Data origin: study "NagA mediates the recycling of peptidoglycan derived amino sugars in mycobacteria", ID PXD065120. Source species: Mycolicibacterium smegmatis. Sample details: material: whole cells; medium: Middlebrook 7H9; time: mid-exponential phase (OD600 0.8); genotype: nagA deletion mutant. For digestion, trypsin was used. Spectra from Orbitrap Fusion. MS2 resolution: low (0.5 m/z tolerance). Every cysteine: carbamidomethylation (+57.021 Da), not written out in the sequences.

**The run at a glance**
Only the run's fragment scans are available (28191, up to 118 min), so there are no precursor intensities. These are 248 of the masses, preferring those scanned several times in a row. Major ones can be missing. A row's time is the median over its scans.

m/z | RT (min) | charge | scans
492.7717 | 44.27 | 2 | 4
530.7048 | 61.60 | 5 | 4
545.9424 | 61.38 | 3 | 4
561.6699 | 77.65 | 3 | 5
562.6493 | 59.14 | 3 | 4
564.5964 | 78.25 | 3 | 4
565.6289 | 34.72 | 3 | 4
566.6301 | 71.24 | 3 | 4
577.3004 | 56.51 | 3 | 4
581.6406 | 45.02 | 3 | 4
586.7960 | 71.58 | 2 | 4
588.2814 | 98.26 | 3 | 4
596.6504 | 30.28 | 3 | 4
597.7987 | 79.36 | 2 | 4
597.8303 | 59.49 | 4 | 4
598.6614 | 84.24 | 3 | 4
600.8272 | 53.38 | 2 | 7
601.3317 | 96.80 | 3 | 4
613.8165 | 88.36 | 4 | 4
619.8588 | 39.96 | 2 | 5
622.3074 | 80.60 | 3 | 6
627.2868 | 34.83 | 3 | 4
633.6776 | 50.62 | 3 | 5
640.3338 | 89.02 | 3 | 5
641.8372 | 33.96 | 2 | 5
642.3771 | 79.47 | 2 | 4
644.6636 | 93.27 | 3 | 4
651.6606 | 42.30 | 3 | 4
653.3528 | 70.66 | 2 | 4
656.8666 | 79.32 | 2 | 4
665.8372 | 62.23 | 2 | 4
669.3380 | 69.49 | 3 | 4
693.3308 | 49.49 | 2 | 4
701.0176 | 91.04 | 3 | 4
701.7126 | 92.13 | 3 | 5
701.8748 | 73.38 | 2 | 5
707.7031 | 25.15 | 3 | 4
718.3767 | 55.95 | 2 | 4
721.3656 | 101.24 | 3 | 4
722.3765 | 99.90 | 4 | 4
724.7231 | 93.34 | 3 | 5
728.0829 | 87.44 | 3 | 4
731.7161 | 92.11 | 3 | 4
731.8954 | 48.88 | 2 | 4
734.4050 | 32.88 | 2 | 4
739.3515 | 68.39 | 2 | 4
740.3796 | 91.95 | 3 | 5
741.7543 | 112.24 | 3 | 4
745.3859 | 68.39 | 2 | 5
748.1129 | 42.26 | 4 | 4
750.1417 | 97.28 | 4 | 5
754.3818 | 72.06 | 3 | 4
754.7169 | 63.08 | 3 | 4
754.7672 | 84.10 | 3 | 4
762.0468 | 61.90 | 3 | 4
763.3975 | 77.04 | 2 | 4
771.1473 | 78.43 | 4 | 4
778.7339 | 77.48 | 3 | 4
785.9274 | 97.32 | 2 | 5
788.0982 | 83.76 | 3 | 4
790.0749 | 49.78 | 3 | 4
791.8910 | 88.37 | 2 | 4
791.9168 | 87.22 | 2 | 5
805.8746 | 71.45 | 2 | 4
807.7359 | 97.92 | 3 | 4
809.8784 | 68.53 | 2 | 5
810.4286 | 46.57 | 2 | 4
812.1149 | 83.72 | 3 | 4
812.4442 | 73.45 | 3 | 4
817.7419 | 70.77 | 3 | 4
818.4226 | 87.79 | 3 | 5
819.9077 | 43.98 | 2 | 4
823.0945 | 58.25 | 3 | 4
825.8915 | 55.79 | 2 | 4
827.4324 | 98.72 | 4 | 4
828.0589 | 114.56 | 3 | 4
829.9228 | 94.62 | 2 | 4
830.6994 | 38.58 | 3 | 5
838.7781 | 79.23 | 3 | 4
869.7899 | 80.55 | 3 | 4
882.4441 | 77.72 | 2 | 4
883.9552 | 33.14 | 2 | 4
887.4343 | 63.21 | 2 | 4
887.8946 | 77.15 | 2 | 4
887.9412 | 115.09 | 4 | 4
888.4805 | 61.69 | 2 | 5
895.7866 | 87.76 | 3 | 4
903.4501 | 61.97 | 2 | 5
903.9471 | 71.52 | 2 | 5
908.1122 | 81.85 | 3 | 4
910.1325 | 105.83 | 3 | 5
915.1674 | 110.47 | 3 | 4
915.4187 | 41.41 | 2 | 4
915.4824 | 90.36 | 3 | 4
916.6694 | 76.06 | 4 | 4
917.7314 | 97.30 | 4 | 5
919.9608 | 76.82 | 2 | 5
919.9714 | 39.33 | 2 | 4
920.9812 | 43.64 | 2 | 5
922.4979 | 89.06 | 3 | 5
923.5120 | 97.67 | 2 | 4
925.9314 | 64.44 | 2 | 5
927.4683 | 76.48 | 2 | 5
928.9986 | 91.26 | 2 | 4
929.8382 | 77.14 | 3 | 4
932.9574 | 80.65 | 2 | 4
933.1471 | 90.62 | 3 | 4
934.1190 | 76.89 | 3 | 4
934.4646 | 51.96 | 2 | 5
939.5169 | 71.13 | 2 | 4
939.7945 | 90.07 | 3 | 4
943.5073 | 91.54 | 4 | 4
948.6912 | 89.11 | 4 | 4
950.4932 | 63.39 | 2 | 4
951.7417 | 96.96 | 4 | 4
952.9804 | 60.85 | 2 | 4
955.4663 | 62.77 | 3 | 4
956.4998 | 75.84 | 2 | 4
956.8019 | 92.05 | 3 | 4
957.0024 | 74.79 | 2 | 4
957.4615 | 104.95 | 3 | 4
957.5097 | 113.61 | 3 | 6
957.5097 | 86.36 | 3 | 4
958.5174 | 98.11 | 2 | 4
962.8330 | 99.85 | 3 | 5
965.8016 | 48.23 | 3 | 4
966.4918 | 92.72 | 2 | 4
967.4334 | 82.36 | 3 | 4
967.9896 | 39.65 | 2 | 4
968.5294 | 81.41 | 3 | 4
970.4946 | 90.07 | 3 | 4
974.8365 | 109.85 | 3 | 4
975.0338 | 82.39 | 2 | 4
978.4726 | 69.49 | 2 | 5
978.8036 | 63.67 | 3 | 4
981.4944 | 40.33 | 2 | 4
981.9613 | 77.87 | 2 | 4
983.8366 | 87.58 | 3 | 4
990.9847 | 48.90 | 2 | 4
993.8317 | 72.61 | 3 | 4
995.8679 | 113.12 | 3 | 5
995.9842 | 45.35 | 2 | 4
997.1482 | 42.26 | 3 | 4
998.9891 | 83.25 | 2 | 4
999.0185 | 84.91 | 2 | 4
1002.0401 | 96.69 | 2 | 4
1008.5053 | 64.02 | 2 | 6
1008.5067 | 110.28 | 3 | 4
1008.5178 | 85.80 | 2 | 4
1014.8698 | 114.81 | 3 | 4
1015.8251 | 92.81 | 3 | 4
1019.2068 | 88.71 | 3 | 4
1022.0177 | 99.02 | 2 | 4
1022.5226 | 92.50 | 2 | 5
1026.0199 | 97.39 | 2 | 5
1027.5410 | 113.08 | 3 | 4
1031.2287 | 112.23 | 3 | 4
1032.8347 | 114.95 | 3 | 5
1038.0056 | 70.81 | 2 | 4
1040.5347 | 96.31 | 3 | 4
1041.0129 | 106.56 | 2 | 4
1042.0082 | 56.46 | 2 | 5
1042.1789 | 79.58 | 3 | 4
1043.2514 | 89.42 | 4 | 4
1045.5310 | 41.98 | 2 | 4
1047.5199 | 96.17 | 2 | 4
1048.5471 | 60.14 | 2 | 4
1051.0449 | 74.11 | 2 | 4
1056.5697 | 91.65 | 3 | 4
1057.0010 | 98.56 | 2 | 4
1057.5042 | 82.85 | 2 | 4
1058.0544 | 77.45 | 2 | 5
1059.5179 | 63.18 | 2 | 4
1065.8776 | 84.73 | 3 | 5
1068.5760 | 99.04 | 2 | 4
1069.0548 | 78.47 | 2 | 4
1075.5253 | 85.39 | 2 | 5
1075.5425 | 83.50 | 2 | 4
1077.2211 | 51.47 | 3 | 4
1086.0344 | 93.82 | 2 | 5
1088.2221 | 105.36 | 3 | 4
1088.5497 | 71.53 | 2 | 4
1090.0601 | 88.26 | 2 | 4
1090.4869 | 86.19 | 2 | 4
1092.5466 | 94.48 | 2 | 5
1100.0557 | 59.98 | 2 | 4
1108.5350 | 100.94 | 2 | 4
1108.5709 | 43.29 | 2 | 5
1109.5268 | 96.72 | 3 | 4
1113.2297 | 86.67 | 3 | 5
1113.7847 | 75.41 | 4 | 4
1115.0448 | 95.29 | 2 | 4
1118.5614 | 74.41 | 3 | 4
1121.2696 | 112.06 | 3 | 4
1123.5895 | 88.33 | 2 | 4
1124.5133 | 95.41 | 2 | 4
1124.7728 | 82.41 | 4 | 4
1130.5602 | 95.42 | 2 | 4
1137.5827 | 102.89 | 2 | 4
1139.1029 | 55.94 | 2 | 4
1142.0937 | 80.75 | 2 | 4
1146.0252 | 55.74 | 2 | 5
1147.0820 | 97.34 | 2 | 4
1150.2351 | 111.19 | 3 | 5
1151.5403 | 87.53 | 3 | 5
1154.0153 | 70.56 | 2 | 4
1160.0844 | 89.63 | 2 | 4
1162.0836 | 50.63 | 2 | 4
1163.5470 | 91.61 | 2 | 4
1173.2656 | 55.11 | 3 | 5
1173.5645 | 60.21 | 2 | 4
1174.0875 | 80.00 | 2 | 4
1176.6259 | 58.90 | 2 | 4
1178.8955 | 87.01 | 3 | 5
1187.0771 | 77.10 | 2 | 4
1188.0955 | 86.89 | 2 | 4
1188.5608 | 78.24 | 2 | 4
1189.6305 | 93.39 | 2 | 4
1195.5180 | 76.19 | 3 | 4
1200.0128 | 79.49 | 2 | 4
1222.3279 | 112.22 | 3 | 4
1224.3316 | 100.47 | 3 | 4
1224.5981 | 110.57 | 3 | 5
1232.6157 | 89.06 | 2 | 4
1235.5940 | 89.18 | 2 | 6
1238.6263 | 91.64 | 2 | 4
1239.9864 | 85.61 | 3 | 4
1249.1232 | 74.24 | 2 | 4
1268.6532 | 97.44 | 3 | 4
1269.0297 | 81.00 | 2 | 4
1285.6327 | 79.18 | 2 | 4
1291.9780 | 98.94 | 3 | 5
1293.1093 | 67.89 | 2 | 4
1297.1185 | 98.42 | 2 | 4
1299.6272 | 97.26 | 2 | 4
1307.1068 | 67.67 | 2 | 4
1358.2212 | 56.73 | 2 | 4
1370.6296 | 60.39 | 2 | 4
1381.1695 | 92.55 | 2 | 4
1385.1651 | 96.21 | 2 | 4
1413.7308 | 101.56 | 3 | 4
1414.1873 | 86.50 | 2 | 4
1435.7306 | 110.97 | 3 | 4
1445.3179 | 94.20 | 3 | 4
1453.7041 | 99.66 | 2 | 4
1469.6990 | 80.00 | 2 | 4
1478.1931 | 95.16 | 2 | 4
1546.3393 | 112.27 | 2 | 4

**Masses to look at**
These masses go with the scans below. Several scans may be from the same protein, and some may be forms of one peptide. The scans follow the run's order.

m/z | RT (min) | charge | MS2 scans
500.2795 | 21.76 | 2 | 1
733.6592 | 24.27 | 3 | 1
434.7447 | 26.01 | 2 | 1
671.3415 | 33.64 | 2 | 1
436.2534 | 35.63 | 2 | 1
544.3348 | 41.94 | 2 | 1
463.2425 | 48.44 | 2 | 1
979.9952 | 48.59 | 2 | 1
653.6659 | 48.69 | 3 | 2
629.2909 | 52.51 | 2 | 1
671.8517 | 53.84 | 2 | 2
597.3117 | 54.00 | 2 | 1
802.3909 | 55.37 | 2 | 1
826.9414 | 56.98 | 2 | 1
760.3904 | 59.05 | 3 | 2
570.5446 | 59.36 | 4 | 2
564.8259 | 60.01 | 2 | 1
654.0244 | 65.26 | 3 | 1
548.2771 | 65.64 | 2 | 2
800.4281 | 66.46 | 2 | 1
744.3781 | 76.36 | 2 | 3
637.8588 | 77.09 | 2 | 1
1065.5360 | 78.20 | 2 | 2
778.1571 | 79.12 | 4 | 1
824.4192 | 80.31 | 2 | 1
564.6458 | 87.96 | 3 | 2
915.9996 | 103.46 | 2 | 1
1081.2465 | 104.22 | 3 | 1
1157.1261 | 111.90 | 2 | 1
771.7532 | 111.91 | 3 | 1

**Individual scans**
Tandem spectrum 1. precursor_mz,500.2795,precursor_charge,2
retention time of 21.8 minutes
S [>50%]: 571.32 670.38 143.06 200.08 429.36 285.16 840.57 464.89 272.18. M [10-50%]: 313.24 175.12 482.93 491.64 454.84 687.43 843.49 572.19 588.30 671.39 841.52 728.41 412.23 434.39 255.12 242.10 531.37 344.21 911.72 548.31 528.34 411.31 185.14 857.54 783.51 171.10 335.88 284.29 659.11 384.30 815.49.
Marked peaks: {"y1": 175.12, "y2": 272.18, "y4": 588.30, "y5": 687.43, "y5^2": 344.21, "y7": 857.54, "y7^2": 429.36, "y8^2": 464.89, "b2": 143.06, "b3": 200.08, "b4": 313.24, "b5": 412.23, "b7": 728.41, "y2-17": 255.12, "y3-17": 411.31, "y4-17": 571.32, "y5-17": 670.38, "a5": 384.30, "p-18^2": 491.64, "y5-17 isotope": 671.39}
Likeliest peptide: AAGLVCRPR
Probability: 99%
Close rivals: nothing close

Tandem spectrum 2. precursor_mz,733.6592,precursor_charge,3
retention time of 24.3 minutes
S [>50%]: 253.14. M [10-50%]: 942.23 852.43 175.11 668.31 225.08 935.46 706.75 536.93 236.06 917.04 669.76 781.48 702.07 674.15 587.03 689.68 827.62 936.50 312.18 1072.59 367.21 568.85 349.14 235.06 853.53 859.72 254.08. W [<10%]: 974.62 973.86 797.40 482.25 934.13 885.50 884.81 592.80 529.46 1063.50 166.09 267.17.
Marked peaks: {"y1": 175.11, "y2": 312.18, "y5": 668.31, "y6": 781.48, "y7": 852.43, "y9^2": 568.85, "y11^2": 702.07, "y14^2": 859.72, "y15^2": 917.04, "y16^2": 973.86, "b2": 253.14, "b3": 367.21, "b4": 482.25, "b7": 797.40, "b9": 1063.50, "b11^2": 674.15, "b2-18": 235.06, "b3-18": 349.14, "b16-18^2": 935.46, "a2": 225.08, "y7 isotope": 853.53}
Likeliest peptide: DHNDTVDHEHM[+15.9949]ALNEIHR
Probability: 99%
Close rivals: nothing close

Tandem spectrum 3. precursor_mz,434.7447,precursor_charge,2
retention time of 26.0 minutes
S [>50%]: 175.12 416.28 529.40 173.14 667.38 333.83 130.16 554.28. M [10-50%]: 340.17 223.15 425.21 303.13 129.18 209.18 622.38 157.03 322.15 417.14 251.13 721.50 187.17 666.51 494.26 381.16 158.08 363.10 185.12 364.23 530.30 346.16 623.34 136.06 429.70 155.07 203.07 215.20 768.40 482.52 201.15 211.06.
Marked peaks: {"y3": 303.13, "y4": 416.28, "y5": 529.40, "y6": 666.51, "y6^2": 333.83, "b2": 203.07, "b3": 340.17, "y1-18": 157.03, "y2-17": 215.20, "b2-18": 185.12, "b3-18": 322.15, "y1 or a2": 175.12, "y4 isotope": 417.14, "y5 isotope": 530.30}
Likeliest peptide: MAHLLAGR
Probability: 99%
Close rivals: nothing close

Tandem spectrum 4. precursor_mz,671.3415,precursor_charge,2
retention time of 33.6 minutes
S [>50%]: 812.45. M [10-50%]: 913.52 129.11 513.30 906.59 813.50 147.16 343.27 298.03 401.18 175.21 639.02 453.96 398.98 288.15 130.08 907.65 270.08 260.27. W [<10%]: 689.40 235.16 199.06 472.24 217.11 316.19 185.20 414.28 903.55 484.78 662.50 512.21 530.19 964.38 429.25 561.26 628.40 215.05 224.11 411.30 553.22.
Marked peaks: {"y1": 175.21, "y3": 343.27, "y4": 414.28, "y5": 513.30, "y6": 628.40, "y8": 812.45, "y9": 913.52, "b5": 316.19, "b6": 429.25, "b7": 530.19, "b3-17": 185.20, "b5-18": 298.03, "b6-18": 411.30, "b7-18": 512.21, "a5": 288.15, "a6": 401.18, "p-18^2": 662.50, "y8 isotope": 813.50}
Likeliest peptide: SGGGGLTPSDVAPAR
Probability: 99%
Close rivals: nothing close

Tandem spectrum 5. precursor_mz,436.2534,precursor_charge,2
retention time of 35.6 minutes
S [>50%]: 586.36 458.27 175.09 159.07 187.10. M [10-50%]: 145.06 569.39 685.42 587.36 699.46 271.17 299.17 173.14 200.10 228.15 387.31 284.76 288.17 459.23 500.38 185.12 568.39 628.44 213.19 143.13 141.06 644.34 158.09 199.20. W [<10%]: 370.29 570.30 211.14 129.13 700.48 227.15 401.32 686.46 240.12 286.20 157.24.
Marked peaks: {"y1": 175.09, "y2": 288.17, "y3": 387.31, "y4": 458.27, "y5": 586.36, "y6": 685.42, "b2": 187.10, "b3": 286.20, "y1-18": 157.24, "y1-17": 158.09, "y2-17": 271.17, "y5-18": 568.39, "a2": 159.07, "y4 isotope": 459.23, "y5 isotope": 587.36, "y6 isotope": 686.46}
Likeliest peptide: DAVQAVIR
Probability: 99%
Close rivals: nothing close

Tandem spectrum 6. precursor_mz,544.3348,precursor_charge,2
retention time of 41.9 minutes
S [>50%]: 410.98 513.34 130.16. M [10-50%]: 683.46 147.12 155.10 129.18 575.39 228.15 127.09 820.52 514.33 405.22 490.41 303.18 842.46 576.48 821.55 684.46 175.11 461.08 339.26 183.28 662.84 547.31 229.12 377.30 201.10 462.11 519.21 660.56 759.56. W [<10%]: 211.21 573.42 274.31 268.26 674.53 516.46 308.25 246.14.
Marked peaks: {"y1": 147.12, "y2": 246.14, "y3": 303.18, "y5": 513.34, "y7": 683.46, "y8": 820.52, "y8^2": 410.98, "b2": 155.10, "b3": 268.26, "b4": 405.22, "b6": 575.39, "b9": 842.46, "y1-18": 129.18, "y2-18": 228.15, "a2": 127.09, "a4": 377.30, "a6": 547.31, "y5 isotope": 514.33, "y7 isotope": 684.46}
Likeliest peptide: GPLHGIPLGVK
Probability: 99%
Close rivals: nothing close

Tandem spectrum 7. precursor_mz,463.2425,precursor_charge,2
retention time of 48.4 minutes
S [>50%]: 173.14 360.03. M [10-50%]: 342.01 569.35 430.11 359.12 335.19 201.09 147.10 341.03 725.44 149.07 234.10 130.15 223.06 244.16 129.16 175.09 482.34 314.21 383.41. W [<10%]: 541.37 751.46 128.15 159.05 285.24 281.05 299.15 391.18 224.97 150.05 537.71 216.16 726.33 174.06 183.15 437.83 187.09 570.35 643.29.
Marked peaks: {"y1": 147.10, "y2": 234.10, "y3": 335.19, "y4": 482.34, "y6": 725.44, "b2": 201.09, "y1-18": 129.16, "y1-17": 130.15, "y2-18": 216.16, "b2-18": 183.15, "a2": 173.14, "imm(W)": 159.05, "y6 isotope": 726.33}
Likeliest peptide: TVGWFTSK
Probability: 99%
Close rivals: nothing close

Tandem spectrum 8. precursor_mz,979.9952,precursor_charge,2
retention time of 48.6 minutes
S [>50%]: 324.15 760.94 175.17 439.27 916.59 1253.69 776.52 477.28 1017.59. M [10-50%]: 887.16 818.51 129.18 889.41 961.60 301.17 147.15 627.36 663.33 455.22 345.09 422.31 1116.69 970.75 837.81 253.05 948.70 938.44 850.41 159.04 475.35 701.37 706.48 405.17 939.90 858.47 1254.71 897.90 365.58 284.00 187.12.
Marked peaks: {"y1": 175.17, "y4": 477.28, "y6": 663.33, "y7": 776.52, "y8": 889.41, "y9": 1017.59, "y10": 1116.69, "y11": 1253.69, "y11^2": 627.36, "y14^2": 760.94, "y15^2": 818.51, "y16^2": 887.16, "b2": 324.15, "b3": 439.27, "b6": 706.48, "p-18^2": 970.75, "y11 isotope": 1254.71}
Likeliest peptide: WHDPAVHVQLLADSNTR
Probability: 99%
Close rivals: nothing close

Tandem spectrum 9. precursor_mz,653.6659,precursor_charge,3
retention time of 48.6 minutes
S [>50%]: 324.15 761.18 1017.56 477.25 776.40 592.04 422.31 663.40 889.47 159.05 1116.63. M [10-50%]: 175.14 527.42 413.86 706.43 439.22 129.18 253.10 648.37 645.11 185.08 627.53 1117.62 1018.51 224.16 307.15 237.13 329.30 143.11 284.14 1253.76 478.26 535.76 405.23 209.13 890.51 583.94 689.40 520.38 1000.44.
The same neutral mass as scan 8, at another charge and at about the same time. Shared peaks include that scan's y6, y7, y8, y9, y10, y11, y11^2 and y14^2.
Marked peaks: {"y1": 175.14, "y4": 477.25, "y6": 663.40, "y7": 776.40, "y8": 889.47, "y9": 1017.56, "y10": 1116.63, "y11": 1253.76, "y11^2": 627.53, "y14^2": 761.18, "b2": 324.15, "b3": 439.22, "b6": 706.43, "b7^2": 422.31, "b9^2": 535.76, "y9-17": 1000.44, "y16^3 or b10^2": 592.04, "imm(W)": 159.05, "y4 isotope": 478.26, "y8 isotope": 890.51, "y9 isotope": 1018.51, "y10 isotope": 1117.62}
Likeliest peptide: WHDPAVHVQLLADSNTR
Probability: 99%
Close rivals: nothing close

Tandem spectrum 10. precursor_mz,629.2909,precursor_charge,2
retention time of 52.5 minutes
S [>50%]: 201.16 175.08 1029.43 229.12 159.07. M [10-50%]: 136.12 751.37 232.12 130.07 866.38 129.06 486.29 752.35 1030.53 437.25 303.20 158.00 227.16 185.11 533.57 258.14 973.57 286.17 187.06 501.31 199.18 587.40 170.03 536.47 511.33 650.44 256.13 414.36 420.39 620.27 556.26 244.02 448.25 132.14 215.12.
Marked peaks: {"y1": 175.08, "y3": 437.25, "y4": 536.47, "y5": 650.44, "y6": 751.37, "y7": 866.38, "y8": 1029.43, "b2": 229.12, "y1-17": 158.00, "a2": 201.16, "p-18^2": 620.27, "imm(Y)": 136.12, "y8 isotope": 1030.53}
Likeliest peptide: VEYDTNVFDR
Probability: 99%
Close rivals: nothing close

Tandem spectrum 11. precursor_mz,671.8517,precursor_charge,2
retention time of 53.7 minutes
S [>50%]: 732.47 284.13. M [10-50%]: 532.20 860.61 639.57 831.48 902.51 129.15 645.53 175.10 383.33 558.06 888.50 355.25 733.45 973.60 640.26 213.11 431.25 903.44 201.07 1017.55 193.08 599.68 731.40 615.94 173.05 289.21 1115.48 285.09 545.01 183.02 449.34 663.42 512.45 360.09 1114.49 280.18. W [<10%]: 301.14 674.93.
Marked peaks: {"y1": 175.10, "y3": 289.21, "y4": 360.09, "y5": 431.25, "y6": 532.20, "y8": 732.47, "y9": 831.48, "y10": 902.51, "y11": 1017.55, "y12": 1114.49, "y12^2": 558.06, "a2": 201.07, "y8 isotope": 733.45, "y10 isotope": 903.44}
Likeliest peptide: LDPDAVSLTAAGGR
Probability: 99%
Close rivals: nothing close

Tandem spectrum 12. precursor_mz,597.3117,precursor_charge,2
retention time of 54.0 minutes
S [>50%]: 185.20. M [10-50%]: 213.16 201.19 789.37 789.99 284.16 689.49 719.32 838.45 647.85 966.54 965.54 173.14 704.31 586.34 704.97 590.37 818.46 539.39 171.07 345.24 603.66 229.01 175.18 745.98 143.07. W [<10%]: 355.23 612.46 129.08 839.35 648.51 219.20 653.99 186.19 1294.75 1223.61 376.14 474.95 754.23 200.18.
Marked peaks: {"y1": 175.18, "y5": 590.37, "y6": 719.32, "y7": 818.46, "y8": 965.54, "b2": 229.01, "b3": 376.14, "b5-18": 586.34, "a2": 201.19}
Likeliest peptide: DIFVEQTVSR
Probability: 99%
Close rivals: nothing close

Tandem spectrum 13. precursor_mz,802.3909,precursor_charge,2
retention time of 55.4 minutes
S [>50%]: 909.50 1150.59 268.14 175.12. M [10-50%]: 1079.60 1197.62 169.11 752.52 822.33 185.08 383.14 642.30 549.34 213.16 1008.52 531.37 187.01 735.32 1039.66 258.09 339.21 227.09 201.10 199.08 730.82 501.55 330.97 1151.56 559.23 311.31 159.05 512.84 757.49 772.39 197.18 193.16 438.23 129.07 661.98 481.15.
Marked peaks: {"y1": 175.12, "y4": 549.34, "y6": 735.32, "y7": 822.33, "y8": 909.50, "y9": 1008.52, "y10": 1079.60, "y11": 1150.59, "b2": 187.01, "b3": 258.09, "b2-18": 169.11, "a2": 159.05, "y11 isotope": 1151.56}
Likeliest peptide: DAAPVAAVSSADLCTR
Probability: 99%
Close rivals: nothing close

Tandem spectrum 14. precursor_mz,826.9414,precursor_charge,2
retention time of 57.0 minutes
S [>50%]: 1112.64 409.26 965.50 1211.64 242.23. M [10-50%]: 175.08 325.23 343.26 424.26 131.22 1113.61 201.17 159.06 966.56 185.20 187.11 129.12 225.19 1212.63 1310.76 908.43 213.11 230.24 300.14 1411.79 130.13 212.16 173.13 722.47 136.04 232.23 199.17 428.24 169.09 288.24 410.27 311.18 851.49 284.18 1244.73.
Marked peaks: {"y1": 175.08, "y3": 409.26, "y6": 722.47, "y7": 851.49, "y8": 908.43, "y9": 965.50, "y10": 1112.64, "y11": 1211.64, "y12": 1310.76, "y13": 1411.79, "b2": 242.23, "b3": 343.26, "b12": 1244.73, "b2-17": 225.19, "b3-18": 325.23, "b4-18": 424.26, "y3 isotope": 410.27, "y9 isotope": 966.56, "y10 isotope": 1113.61, "y11 isotope": 1212.63}
Likeliest peptide: LQTVVFGGEALEPHR
Probability: 99%
Close rivals: nothing close

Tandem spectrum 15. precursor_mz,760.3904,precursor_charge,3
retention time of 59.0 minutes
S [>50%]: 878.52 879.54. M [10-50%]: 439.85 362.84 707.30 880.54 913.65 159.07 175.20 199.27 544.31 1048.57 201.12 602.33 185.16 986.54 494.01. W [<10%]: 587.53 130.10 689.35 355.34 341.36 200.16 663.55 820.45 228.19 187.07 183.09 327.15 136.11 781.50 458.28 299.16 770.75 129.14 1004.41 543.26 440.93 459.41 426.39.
Marked peaks: {"y1": 175.20, "y4": 458.28, "y5": 587.53, "y6^2": 362.84, "y7": 781.50, "y8": 878.52, "y8^2": 439.85, "y10": 1048.57, "b4": 544.31, "b5": 707.30, "b8": 1004.41, "b5-18": 689.35, "b8-18": 986.54, "b9-18^2": 543.26, "imm(Y)": 136.11, "y8 isotope": 879.54}
Likeliest peptide: EYNHYPLSVQAVPGHELGLR
Probability: 99%
Close rivals: nothing close

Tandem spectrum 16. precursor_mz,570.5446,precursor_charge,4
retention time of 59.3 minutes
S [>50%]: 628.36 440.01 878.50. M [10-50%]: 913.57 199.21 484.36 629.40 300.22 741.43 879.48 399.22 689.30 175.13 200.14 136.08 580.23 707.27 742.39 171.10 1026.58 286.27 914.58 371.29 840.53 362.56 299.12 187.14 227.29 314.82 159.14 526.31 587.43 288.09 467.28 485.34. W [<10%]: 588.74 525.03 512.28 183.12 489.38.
Same neutral mass as scan 15, at another charge and at about the same time. Recurring here: scan 15's b5, y1, y5, y8 and y8^2.
Marked peaks: {"y1": 175.13, "y2": 288.09, "y5": 587.43, "y8": 878.50, "y8^2": 440.01, "y9^2": 489.38, "y10^2": 525.03, "y11^2": 588.74, "b5": 707.27, "b4-18": 526.31, "b5-18": 689.30, "imm(Y)": 136.08, "y8 isotope": 879.48}
Likeliest peptide: EYNHYPLSVQAVPGHELGLR
Probability: 90%
Close rivals: nothing close

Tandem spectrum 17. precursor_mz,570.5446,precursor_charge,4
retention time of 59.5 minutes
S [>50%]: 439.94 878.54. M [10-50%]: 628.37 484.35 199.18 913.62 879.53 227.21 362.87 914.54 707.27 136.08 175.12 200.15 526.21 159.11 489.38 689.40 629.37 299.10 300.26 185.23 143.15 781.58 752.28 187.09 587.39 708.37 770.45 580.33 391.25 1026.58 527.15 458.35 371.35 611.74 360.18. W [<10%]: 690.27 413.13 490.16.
The same precursor as scan 16 and at about the same time. Recurring here: scan 16's b5, y1, y5, y8, y8^2 and y9^2.
Marked peaks: {"y1": 175.12, "y4": 458.35, "y5": 587.39, "y6^2": 362.87, "y7": 781.58, "y7^2": 391.25, "y8": 878.54, "y8^2": 439.94, "y9^2": 489.38, "b5": 707.27, "b4-18": 526.21, "imm(Y)": 136.08, "b5 isotope": 708.37, "y8 isotope": 879.53}
Likeliest peptide: EYNHYPLSVQAVPGHELGLR
Probability: 90%
Close rivals: nothing close

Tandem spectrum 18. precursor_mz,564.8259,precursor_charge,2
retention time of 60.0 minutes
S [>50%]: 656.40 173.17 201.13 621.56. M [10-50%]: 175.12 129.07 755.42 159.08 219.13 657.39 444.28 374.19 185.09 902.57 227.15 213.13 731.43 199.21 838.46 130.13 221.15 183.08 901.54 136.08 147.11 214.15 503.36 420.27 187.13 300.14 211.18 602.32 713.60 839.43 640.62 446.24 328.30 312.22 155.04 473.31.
Marked peaks: {"y1": 175.12, "y4": 444.28, "y6": 656.40, "y7": 755.42, "y8": 902.57, "b2": 227.15, "b3": 374.19, "b4": 473.31, "a2": 199.21, "y6 isotope": 657.39}
Likeliest peptide: LLM[+15.9949]VPDAVVR
Probability: 99%
Close rivals: nothing close

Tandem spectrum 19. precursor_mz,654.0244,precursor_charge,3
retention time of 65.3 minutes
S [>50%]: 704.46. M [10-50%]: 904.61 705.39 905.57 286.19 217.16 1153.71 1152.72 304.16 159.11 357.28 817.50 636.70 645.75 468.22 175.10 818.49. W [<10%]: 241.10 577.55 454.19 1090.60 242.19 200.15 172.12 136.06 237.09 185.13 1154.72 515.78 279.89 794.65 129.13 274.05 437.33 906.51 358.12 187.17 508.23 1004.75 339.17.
Marked peaks: {"y1": 175.10, "y10": 1153.71, "y10^2": 577.55, "y11^2": 645.75, "imm(W)": 159.11, "y10 isotope": 1154.72}
Likeliest peptide: QLALMIHHLAVDAVSWR
Probability: 50%
Close rivals: NGSLAQVHPIDLGVHVFR as its M+1 isotope, probability 25%
Different peptides fit this precursor.

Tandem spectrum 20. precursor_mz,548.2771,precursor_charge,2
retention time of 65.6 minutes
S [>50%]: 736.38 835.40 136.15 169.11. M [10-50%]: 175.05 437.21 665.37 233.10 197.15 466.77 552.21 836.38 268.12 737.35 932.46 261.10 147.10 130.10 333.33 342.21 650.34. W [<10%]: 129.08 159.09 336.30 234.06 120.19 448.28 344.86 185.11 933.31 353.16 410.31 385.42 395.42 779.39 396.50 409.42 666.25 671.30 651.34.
Marked peaks: {"y1": 175.05, "y3": 437.21, "y4": 552.21, "y5": 665.37, "y5^2": 333.33, "y6": 736.38, "y7": 835.40, "y8": 932.46, "y8^2": 466.77, "b2": 261.10, "y7-18^2": 409.42, "b3-18": 342.21, "a2": 233.10, "imm(F)": 120.19, "y5 isotope": 666.25, "y6 isotope": 737.35, "y7 isotope": 836.38, "y8 isotope": 933.31}
Likeliest peptide: YPVALDFDR
Probability: 99%
Close rivals: nothing close

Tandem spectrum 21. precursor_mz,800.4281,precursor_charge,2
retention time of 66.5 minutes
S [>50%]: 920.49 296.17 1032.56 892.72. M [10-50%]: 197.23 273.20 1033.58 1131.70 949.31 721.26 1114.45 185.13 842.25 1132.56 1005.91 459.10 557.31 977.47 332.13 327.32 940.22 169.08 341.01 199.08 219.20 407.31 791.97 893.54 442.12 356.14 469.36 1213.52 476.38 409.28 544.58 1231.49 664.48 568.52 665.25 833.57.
Marked peaks: {"y7": 721.26, "y10": 1032.56, "y11": 1131.70, "b3": 273.20, "b5": 469.36, "b6": 568.52, "y11-18^2": 557.31, "b7-17 or y13^2": 664.48, "y11 isotope": 1132.56}
Likeliest peptide: SGQPVVLPTPGTSFGR
Probability: 90%
Close rivals: nothing close

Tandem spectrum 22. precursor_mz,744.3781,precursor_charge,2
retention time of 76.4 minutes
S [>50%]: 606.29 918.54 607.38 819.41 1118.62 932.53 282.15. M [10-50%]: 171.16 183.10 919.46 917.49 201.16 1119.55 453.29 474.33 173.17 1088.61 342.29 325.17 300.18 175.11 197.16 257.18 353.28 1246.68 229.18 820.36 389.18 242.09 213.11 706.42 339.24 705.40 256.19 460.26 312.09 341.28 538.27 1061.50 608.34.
Marked peaks: {"y1": 175.11, "y3": 474.33, "y6": 819.41, "y7": 932.53, "y8": 1061.50, "y9": 1118.62, "y11": 1246.68, "b2": 171.16, "b3": 242.09, "b7-18": 538.27, "a5": 342.29, "y6 isotope": 820.36, "y9 isotope": 1119.55}
Likeliest peptide: LGAGAGELSEELWR
Probability: 99%
Close rivals: nothing close

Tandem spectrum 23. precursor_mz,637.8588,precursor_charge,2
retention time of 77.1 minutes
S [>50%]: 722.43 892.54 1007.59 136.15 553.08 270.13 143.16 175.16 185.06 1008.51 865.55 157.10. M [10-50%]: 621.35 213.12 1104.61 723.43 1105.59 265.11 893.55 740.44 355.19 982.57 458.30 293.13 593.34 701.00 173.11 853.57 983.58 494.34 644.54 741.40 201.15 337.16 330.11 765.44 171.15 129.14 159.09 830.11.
Marked peaks: {"y1": 175.16, "y4": 458.30, "y5": 621.35, "y6": 722.43, "y8": 892.54, "y9": 1007.59, "y10": 1104.61, "y10^2": 553.08, "b2": 171.15, "y1-18": 157.10, "y2-18": 270.13, "a2": 143.16, "a4": 355.19, "imm(Y)": 136.15, "y6 isotope": 723.43, "y8 isotope": 893.55, "y9 isotope": 1008.51}
Likeliest peptide: AVPDGLTYGLLR
Probability: 99%
Close rivals: nothing close

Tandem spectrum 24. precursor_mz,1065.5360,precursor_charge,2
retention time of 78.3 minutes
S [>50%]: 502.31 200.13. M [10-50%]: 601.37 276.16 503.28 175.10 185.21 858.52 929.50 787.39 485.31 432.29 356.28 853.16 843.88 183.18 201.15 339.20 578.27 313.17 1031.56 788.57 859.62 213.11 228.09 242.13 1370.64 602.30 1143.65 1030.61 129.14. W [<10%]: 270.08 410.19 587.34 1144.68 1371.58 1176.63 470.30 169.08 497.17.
Marked peaks: {"y1": 175.10, "y2": 276.16, "y4": 502.31, "y5": 601.37, "y6": 787.39, "y7": 858.52, "y8": 929.50, "y9": 1030.61, "y10": 1143.65, "b2": 200.13, "b3": 313.17, "y4-17": 485.31, "b2-17": 183.18, "b4-17": 410.19, "b6-17": 578.27, "y4 isotope": 503.28, "y5 isotope": 602.30, "y7 isotope": 859.62, "y10 isotope": 1144.68}
Likeliest peptide: AQLNPATGSM[+15.9949]LTAAWVPETR
Probability: 99%
Close rivals: nothing close

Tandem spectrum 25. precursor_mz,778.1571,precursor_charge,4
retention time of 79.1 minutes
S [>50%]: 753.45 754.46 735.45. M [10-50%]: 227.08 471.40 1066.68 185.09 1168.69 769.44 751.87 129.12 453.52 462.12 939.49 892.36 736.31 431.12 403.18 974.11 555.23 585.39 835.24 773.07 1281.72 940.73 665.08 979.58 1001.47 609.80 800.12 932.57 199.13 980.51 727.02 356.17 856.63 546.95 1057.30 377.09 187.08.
Marked peaks: {"y15^2": 735.45, "b3^2": 199.13, "b5": 555.23, "b17^2": 856.63, "y1-18": 129.12, "y18^3 or y11^2": 585.39}
Likeliest peptide: WIPSAATSPDTQTAGRAGATAHAIAAFLVEK
Probability: 60%
Close rivals: nothing close

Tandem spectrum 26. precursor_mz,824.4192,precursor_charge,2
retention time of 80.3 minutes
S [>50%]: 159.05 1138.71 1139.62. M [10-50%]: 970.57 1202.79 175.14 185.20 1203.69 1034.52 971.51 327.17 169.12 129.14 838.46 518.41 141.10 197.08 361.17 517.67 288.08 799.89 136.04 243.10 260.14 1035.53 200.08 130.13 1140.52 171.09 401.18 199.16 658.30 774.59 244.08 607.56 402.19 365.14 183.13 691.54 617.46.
Marked peaks: {"y1": 175.14, "y6": 691.54, "y7": 838.46, "y9": 1034.52, "y11": 1202.79, "b2-18": 141.10, "b3-18": 327.17, "y9 isotope": 1035.53, "y11 isotope": 1203.69}
Likeliest peptide: GTWTPAPVFGM[+15.9949]IAQR
Probability: 90%
Close rivals: nothing close

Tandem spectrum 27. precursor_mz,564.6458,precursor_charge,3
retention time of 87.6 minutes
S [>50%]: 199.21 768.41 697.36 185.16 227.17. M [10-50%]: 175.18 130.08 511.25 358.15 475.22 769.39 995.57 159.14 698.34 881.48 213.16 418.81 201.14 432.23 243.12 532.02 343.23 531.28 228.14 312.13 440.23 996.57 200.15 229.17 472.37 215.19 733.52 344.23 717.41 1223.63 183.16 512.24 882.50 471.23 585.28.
Marked peaks: {"y1": 175.18, "y2": 312.13, "y3": 440.23, "y4": 511.25, "y5": 697.36, "y6": 768.41, "y7": 881.48, "y10": 1223.63, "y12^2": 733.52, "b2": 227.17, "a2": 199.21, "b9 or y8": 995.57, "imm(W)": 159.14, "y4 isotope": 512.24, "y5 isotope": 698.34, "y6 isotope": 769.39, "y7 isotope": 882.50}
Likeliest peptide: ILLEDLNIAWAQHR
Probability: 99%
Close rivals: nothing close

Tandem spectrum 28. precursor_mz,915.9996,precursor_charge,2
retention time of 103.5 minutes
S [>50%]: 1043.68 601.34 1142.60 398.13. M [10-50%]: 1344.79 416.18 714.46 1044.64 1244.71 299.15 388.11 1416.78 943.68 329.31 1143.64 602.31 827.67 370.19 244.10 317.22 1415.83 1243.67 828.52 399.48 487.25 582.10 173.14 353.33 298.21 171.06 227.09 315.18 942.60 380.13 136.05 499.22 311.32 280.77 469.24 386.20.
Marked peaks: {"y5": 601.34, "y6": 714.46, "y7": 827.67, "y8": 942.60, "y9": 1043.68, "y10": 1142.60, "y11": 1243.67, "y12": 1344.79, "b2": 173.14, "b4": 317.22, "b6": 487.25, "b4-18": 299.15, "b6-18": 469.24, "b5-18 or y3-18": 398.13, "b5 or y3": 416.18, "y13 or b15": 1415.83, "y5 isotope": 602.31, "y9 isotope": 1044.64, "y10 isotope": 1143.64}
Likeliest peptide: ATSGVATTVTDLLGQLQR
Probability: 99%
Close rivals: nothing close

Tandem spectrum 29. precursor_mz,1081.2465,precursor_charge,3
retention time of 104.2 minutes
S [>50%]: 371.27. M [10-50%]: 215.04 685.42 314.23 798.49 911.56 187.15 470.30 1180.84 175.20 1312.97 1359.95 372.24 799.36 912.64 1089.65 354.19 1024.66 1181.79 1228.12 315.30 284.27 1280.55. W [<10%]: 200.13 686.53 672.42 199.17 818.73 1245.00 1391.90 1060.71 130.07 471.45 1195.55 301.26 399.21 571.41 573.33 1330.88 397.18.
Marked peaks: {"y1": 175.20, "y3": 371.27, "y4": 470.30, "y5": 571.41, "y6": 685.42, "y7": 798.49, "y8": 911.56, "y9": 1024.66, "y11": 1180.84, "y24^3": 818.73, "b2": 215.04, "b3": 314.23, "b11": 1089.65, "y3-17": 354.19, "b7-18": 672.42, "a2": 187.15, "y3 isotope": 372.24, "y4 isotope": 471.45, "y6 isotope": 686.53, "y7 isotope": 799.36, "y8 isotope": 912.64, "y11 isotope": 1181.79}
Likeliest peptide: DVVFGTAVSGRPVDLAGADSM[+15.9949]VGLLINTVPVR
Probability: 90%
Close rivals: nothing close

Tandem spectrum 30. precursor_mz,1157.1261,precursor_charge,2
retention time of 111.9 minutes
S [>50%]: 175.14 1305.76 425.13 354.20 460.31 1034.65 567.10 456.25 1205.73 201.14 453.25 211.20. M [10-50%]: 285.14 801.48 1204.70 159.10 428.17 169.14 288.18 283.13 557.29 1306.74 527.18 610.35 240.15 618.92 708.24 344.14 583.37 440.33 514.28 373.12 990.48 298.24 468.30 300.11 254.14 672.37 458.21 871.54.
Marked peaks: {"y1": 175.14, "y4": 460.31, "y6": 672.37, "y8": 871.54, "y9": 1034.65, "y11": 1204.70, "y12": 1305.76, "b2": 169.14, "b3": 240.15, "b4": 354.20, "b5": 425.13, "b10-18": 990.48, "y12 isotope": 1306.74}
Likeliest peptide: APANAVEELLTGIYAQVLGVER
Probability: 99%
Close rivals: nothing close

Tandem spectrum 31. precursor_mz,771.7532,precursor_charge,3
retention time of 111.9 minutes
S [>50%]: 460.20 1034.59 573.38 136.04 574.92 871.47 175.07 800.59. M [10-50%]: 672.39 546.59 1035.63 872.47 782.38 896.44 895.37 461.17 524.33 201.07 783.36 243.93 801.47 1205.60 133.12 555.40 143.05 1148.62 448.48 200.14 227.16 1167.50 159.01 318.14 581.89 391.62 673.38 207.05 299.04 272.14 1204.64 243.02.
Same neutral mass as scan 30, in a different charge state and at about the same time. Recurring here: that scan's y1, y4, y6, y8, y9 and y11.
Marked peaks: {"y1": 175.07, "y4": 460.20, "y5": 573.38, "y6": 672.39, "y7": 800.59, "y8": 871.47, "y9": 1034.59, "y11": 1204.64, "b6": 524.33, "b8": 782.38, "b12-18": 1148.62, "b11^2 or y5-18": 555.40, "b9 or y16^2": 895.37, "imm(Y)": 136.04, "y4 isotope": 461.17, "y6 isotope": 673.38, "y7 isotope": 801.47, "y8 isotope": 872.47, "y9 isotope": 1035.63}
Likeliest peptide: APANAVEELLTGIYAQVLGVER
Probability: 99%
Close rivals: nothing close

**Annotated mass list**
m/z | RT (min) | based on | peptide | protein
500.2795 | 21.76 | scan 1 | AAGLVCRPR | mps1
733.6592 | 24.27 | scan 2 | DHNDTVDHEHM[+15.9949]ALNEIHR | mps1
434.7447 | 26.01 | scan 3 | MAHLLAGR | mps1
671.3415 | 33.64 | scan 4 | SGGGGLTPSDVAPAR | mps1
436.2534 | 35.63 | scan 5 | DAVQAVIR | mps1
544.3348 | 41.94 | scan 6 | GPLHGIPLGVK | amiD
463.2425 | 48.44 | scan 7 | TVGWFTSK | mps1
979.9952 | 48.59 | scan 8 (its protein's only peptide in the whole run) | WHDPAVHVQLLADSNTR | Antigen 85-C (A0R621) (rests on one peptide)
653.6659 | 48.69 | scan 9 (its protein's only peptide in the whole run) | WHDPAVHVQLLADSNTR | Antigen 85-C (A0R621) (rests on one peptide)
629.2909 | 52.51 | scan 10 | VEYDTNVFDR | mps1
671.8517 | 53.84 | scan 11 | LDPDAVSLTAAGGR | mps1
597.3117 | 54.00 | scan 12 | DIFVEQTVSR | mps1
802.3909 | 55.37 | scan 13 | DAAPVAAVSSADLCTR | mps1
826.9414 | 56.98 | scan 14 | LQTVVFGGEALEPHR | mps1
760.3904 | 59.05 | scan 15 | EYNHYPLSVQAVPGHELGLR | mps1
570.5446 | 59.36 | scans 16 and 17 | EYNHYPLSVQAVPGHELGLR | mps1
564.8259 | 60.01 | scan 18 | LLM[+15.9949]VPDAVVR | mps1
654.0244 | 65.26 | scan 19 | QLALMIHHLAVDAVSWR (uncertain) | mps1, if the peptide is right
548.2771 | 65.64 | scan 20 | YPVALDFDR | mps1
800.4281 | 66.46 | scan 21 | SGQPVVLPTPGTSFGR | mps1
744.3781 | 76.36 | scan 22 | LGAGAGELSEELWR | mps1
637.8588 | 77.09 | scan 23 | AVPDGLTYGLLR | mps1
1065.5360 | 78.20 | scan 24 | AQLNPATGSM[+15.9949]LTAAWVPETR | mps1
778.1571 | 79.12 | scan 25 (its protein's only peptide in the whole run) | WIPSAATSPDTQTAGRAGATAHAIAAFLVEK (uncertain) | Uncharacterized protein (I7GER4), if the peptide is right (rests on one peptide)
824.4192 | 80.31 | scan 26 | GTWTPAPVFGM[+15.9949]IAQR | purM
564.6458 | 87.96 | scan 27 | ILLEDLNIAWAQHR | mps1
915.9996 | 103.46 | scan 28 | ATSGVATTVTDLLGQLQR | mps1
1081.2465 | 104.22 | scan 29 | DVVFGTAVSGRPVDLAGADSM[+15.9949]VGLLINTVPVR | mps1
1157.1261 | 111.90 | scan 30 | APANAVEELLTGIYAQVLGVER | mps1
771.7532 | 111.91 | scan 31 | APANAVEELLTGIYAQVLGVER | mps1

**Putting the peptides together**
- Scans 1, 2, 3, 4, 5, 7, 10, 11, 12, 13, 14, 15, 16, 17, 18, 20, 21, 22, 23, 24, 27, 28, 29, 30 and 31: 22 peptides of Non-ribosomal peptide synthetase (mps1, Q3L892). These scans cover residues 1352-1363, 1386-1399, 1557-1564, 1765-1832, 1994-2001, 2051-2066, 2163-2172, 2215-2229, 2460-2481, 2507-2525, 2639-2658, 2676-2705, 2821-2837, 2915-2928, 2988-3002 and 3377-3406 of its 3431 residues. Scan 19 may belong here too.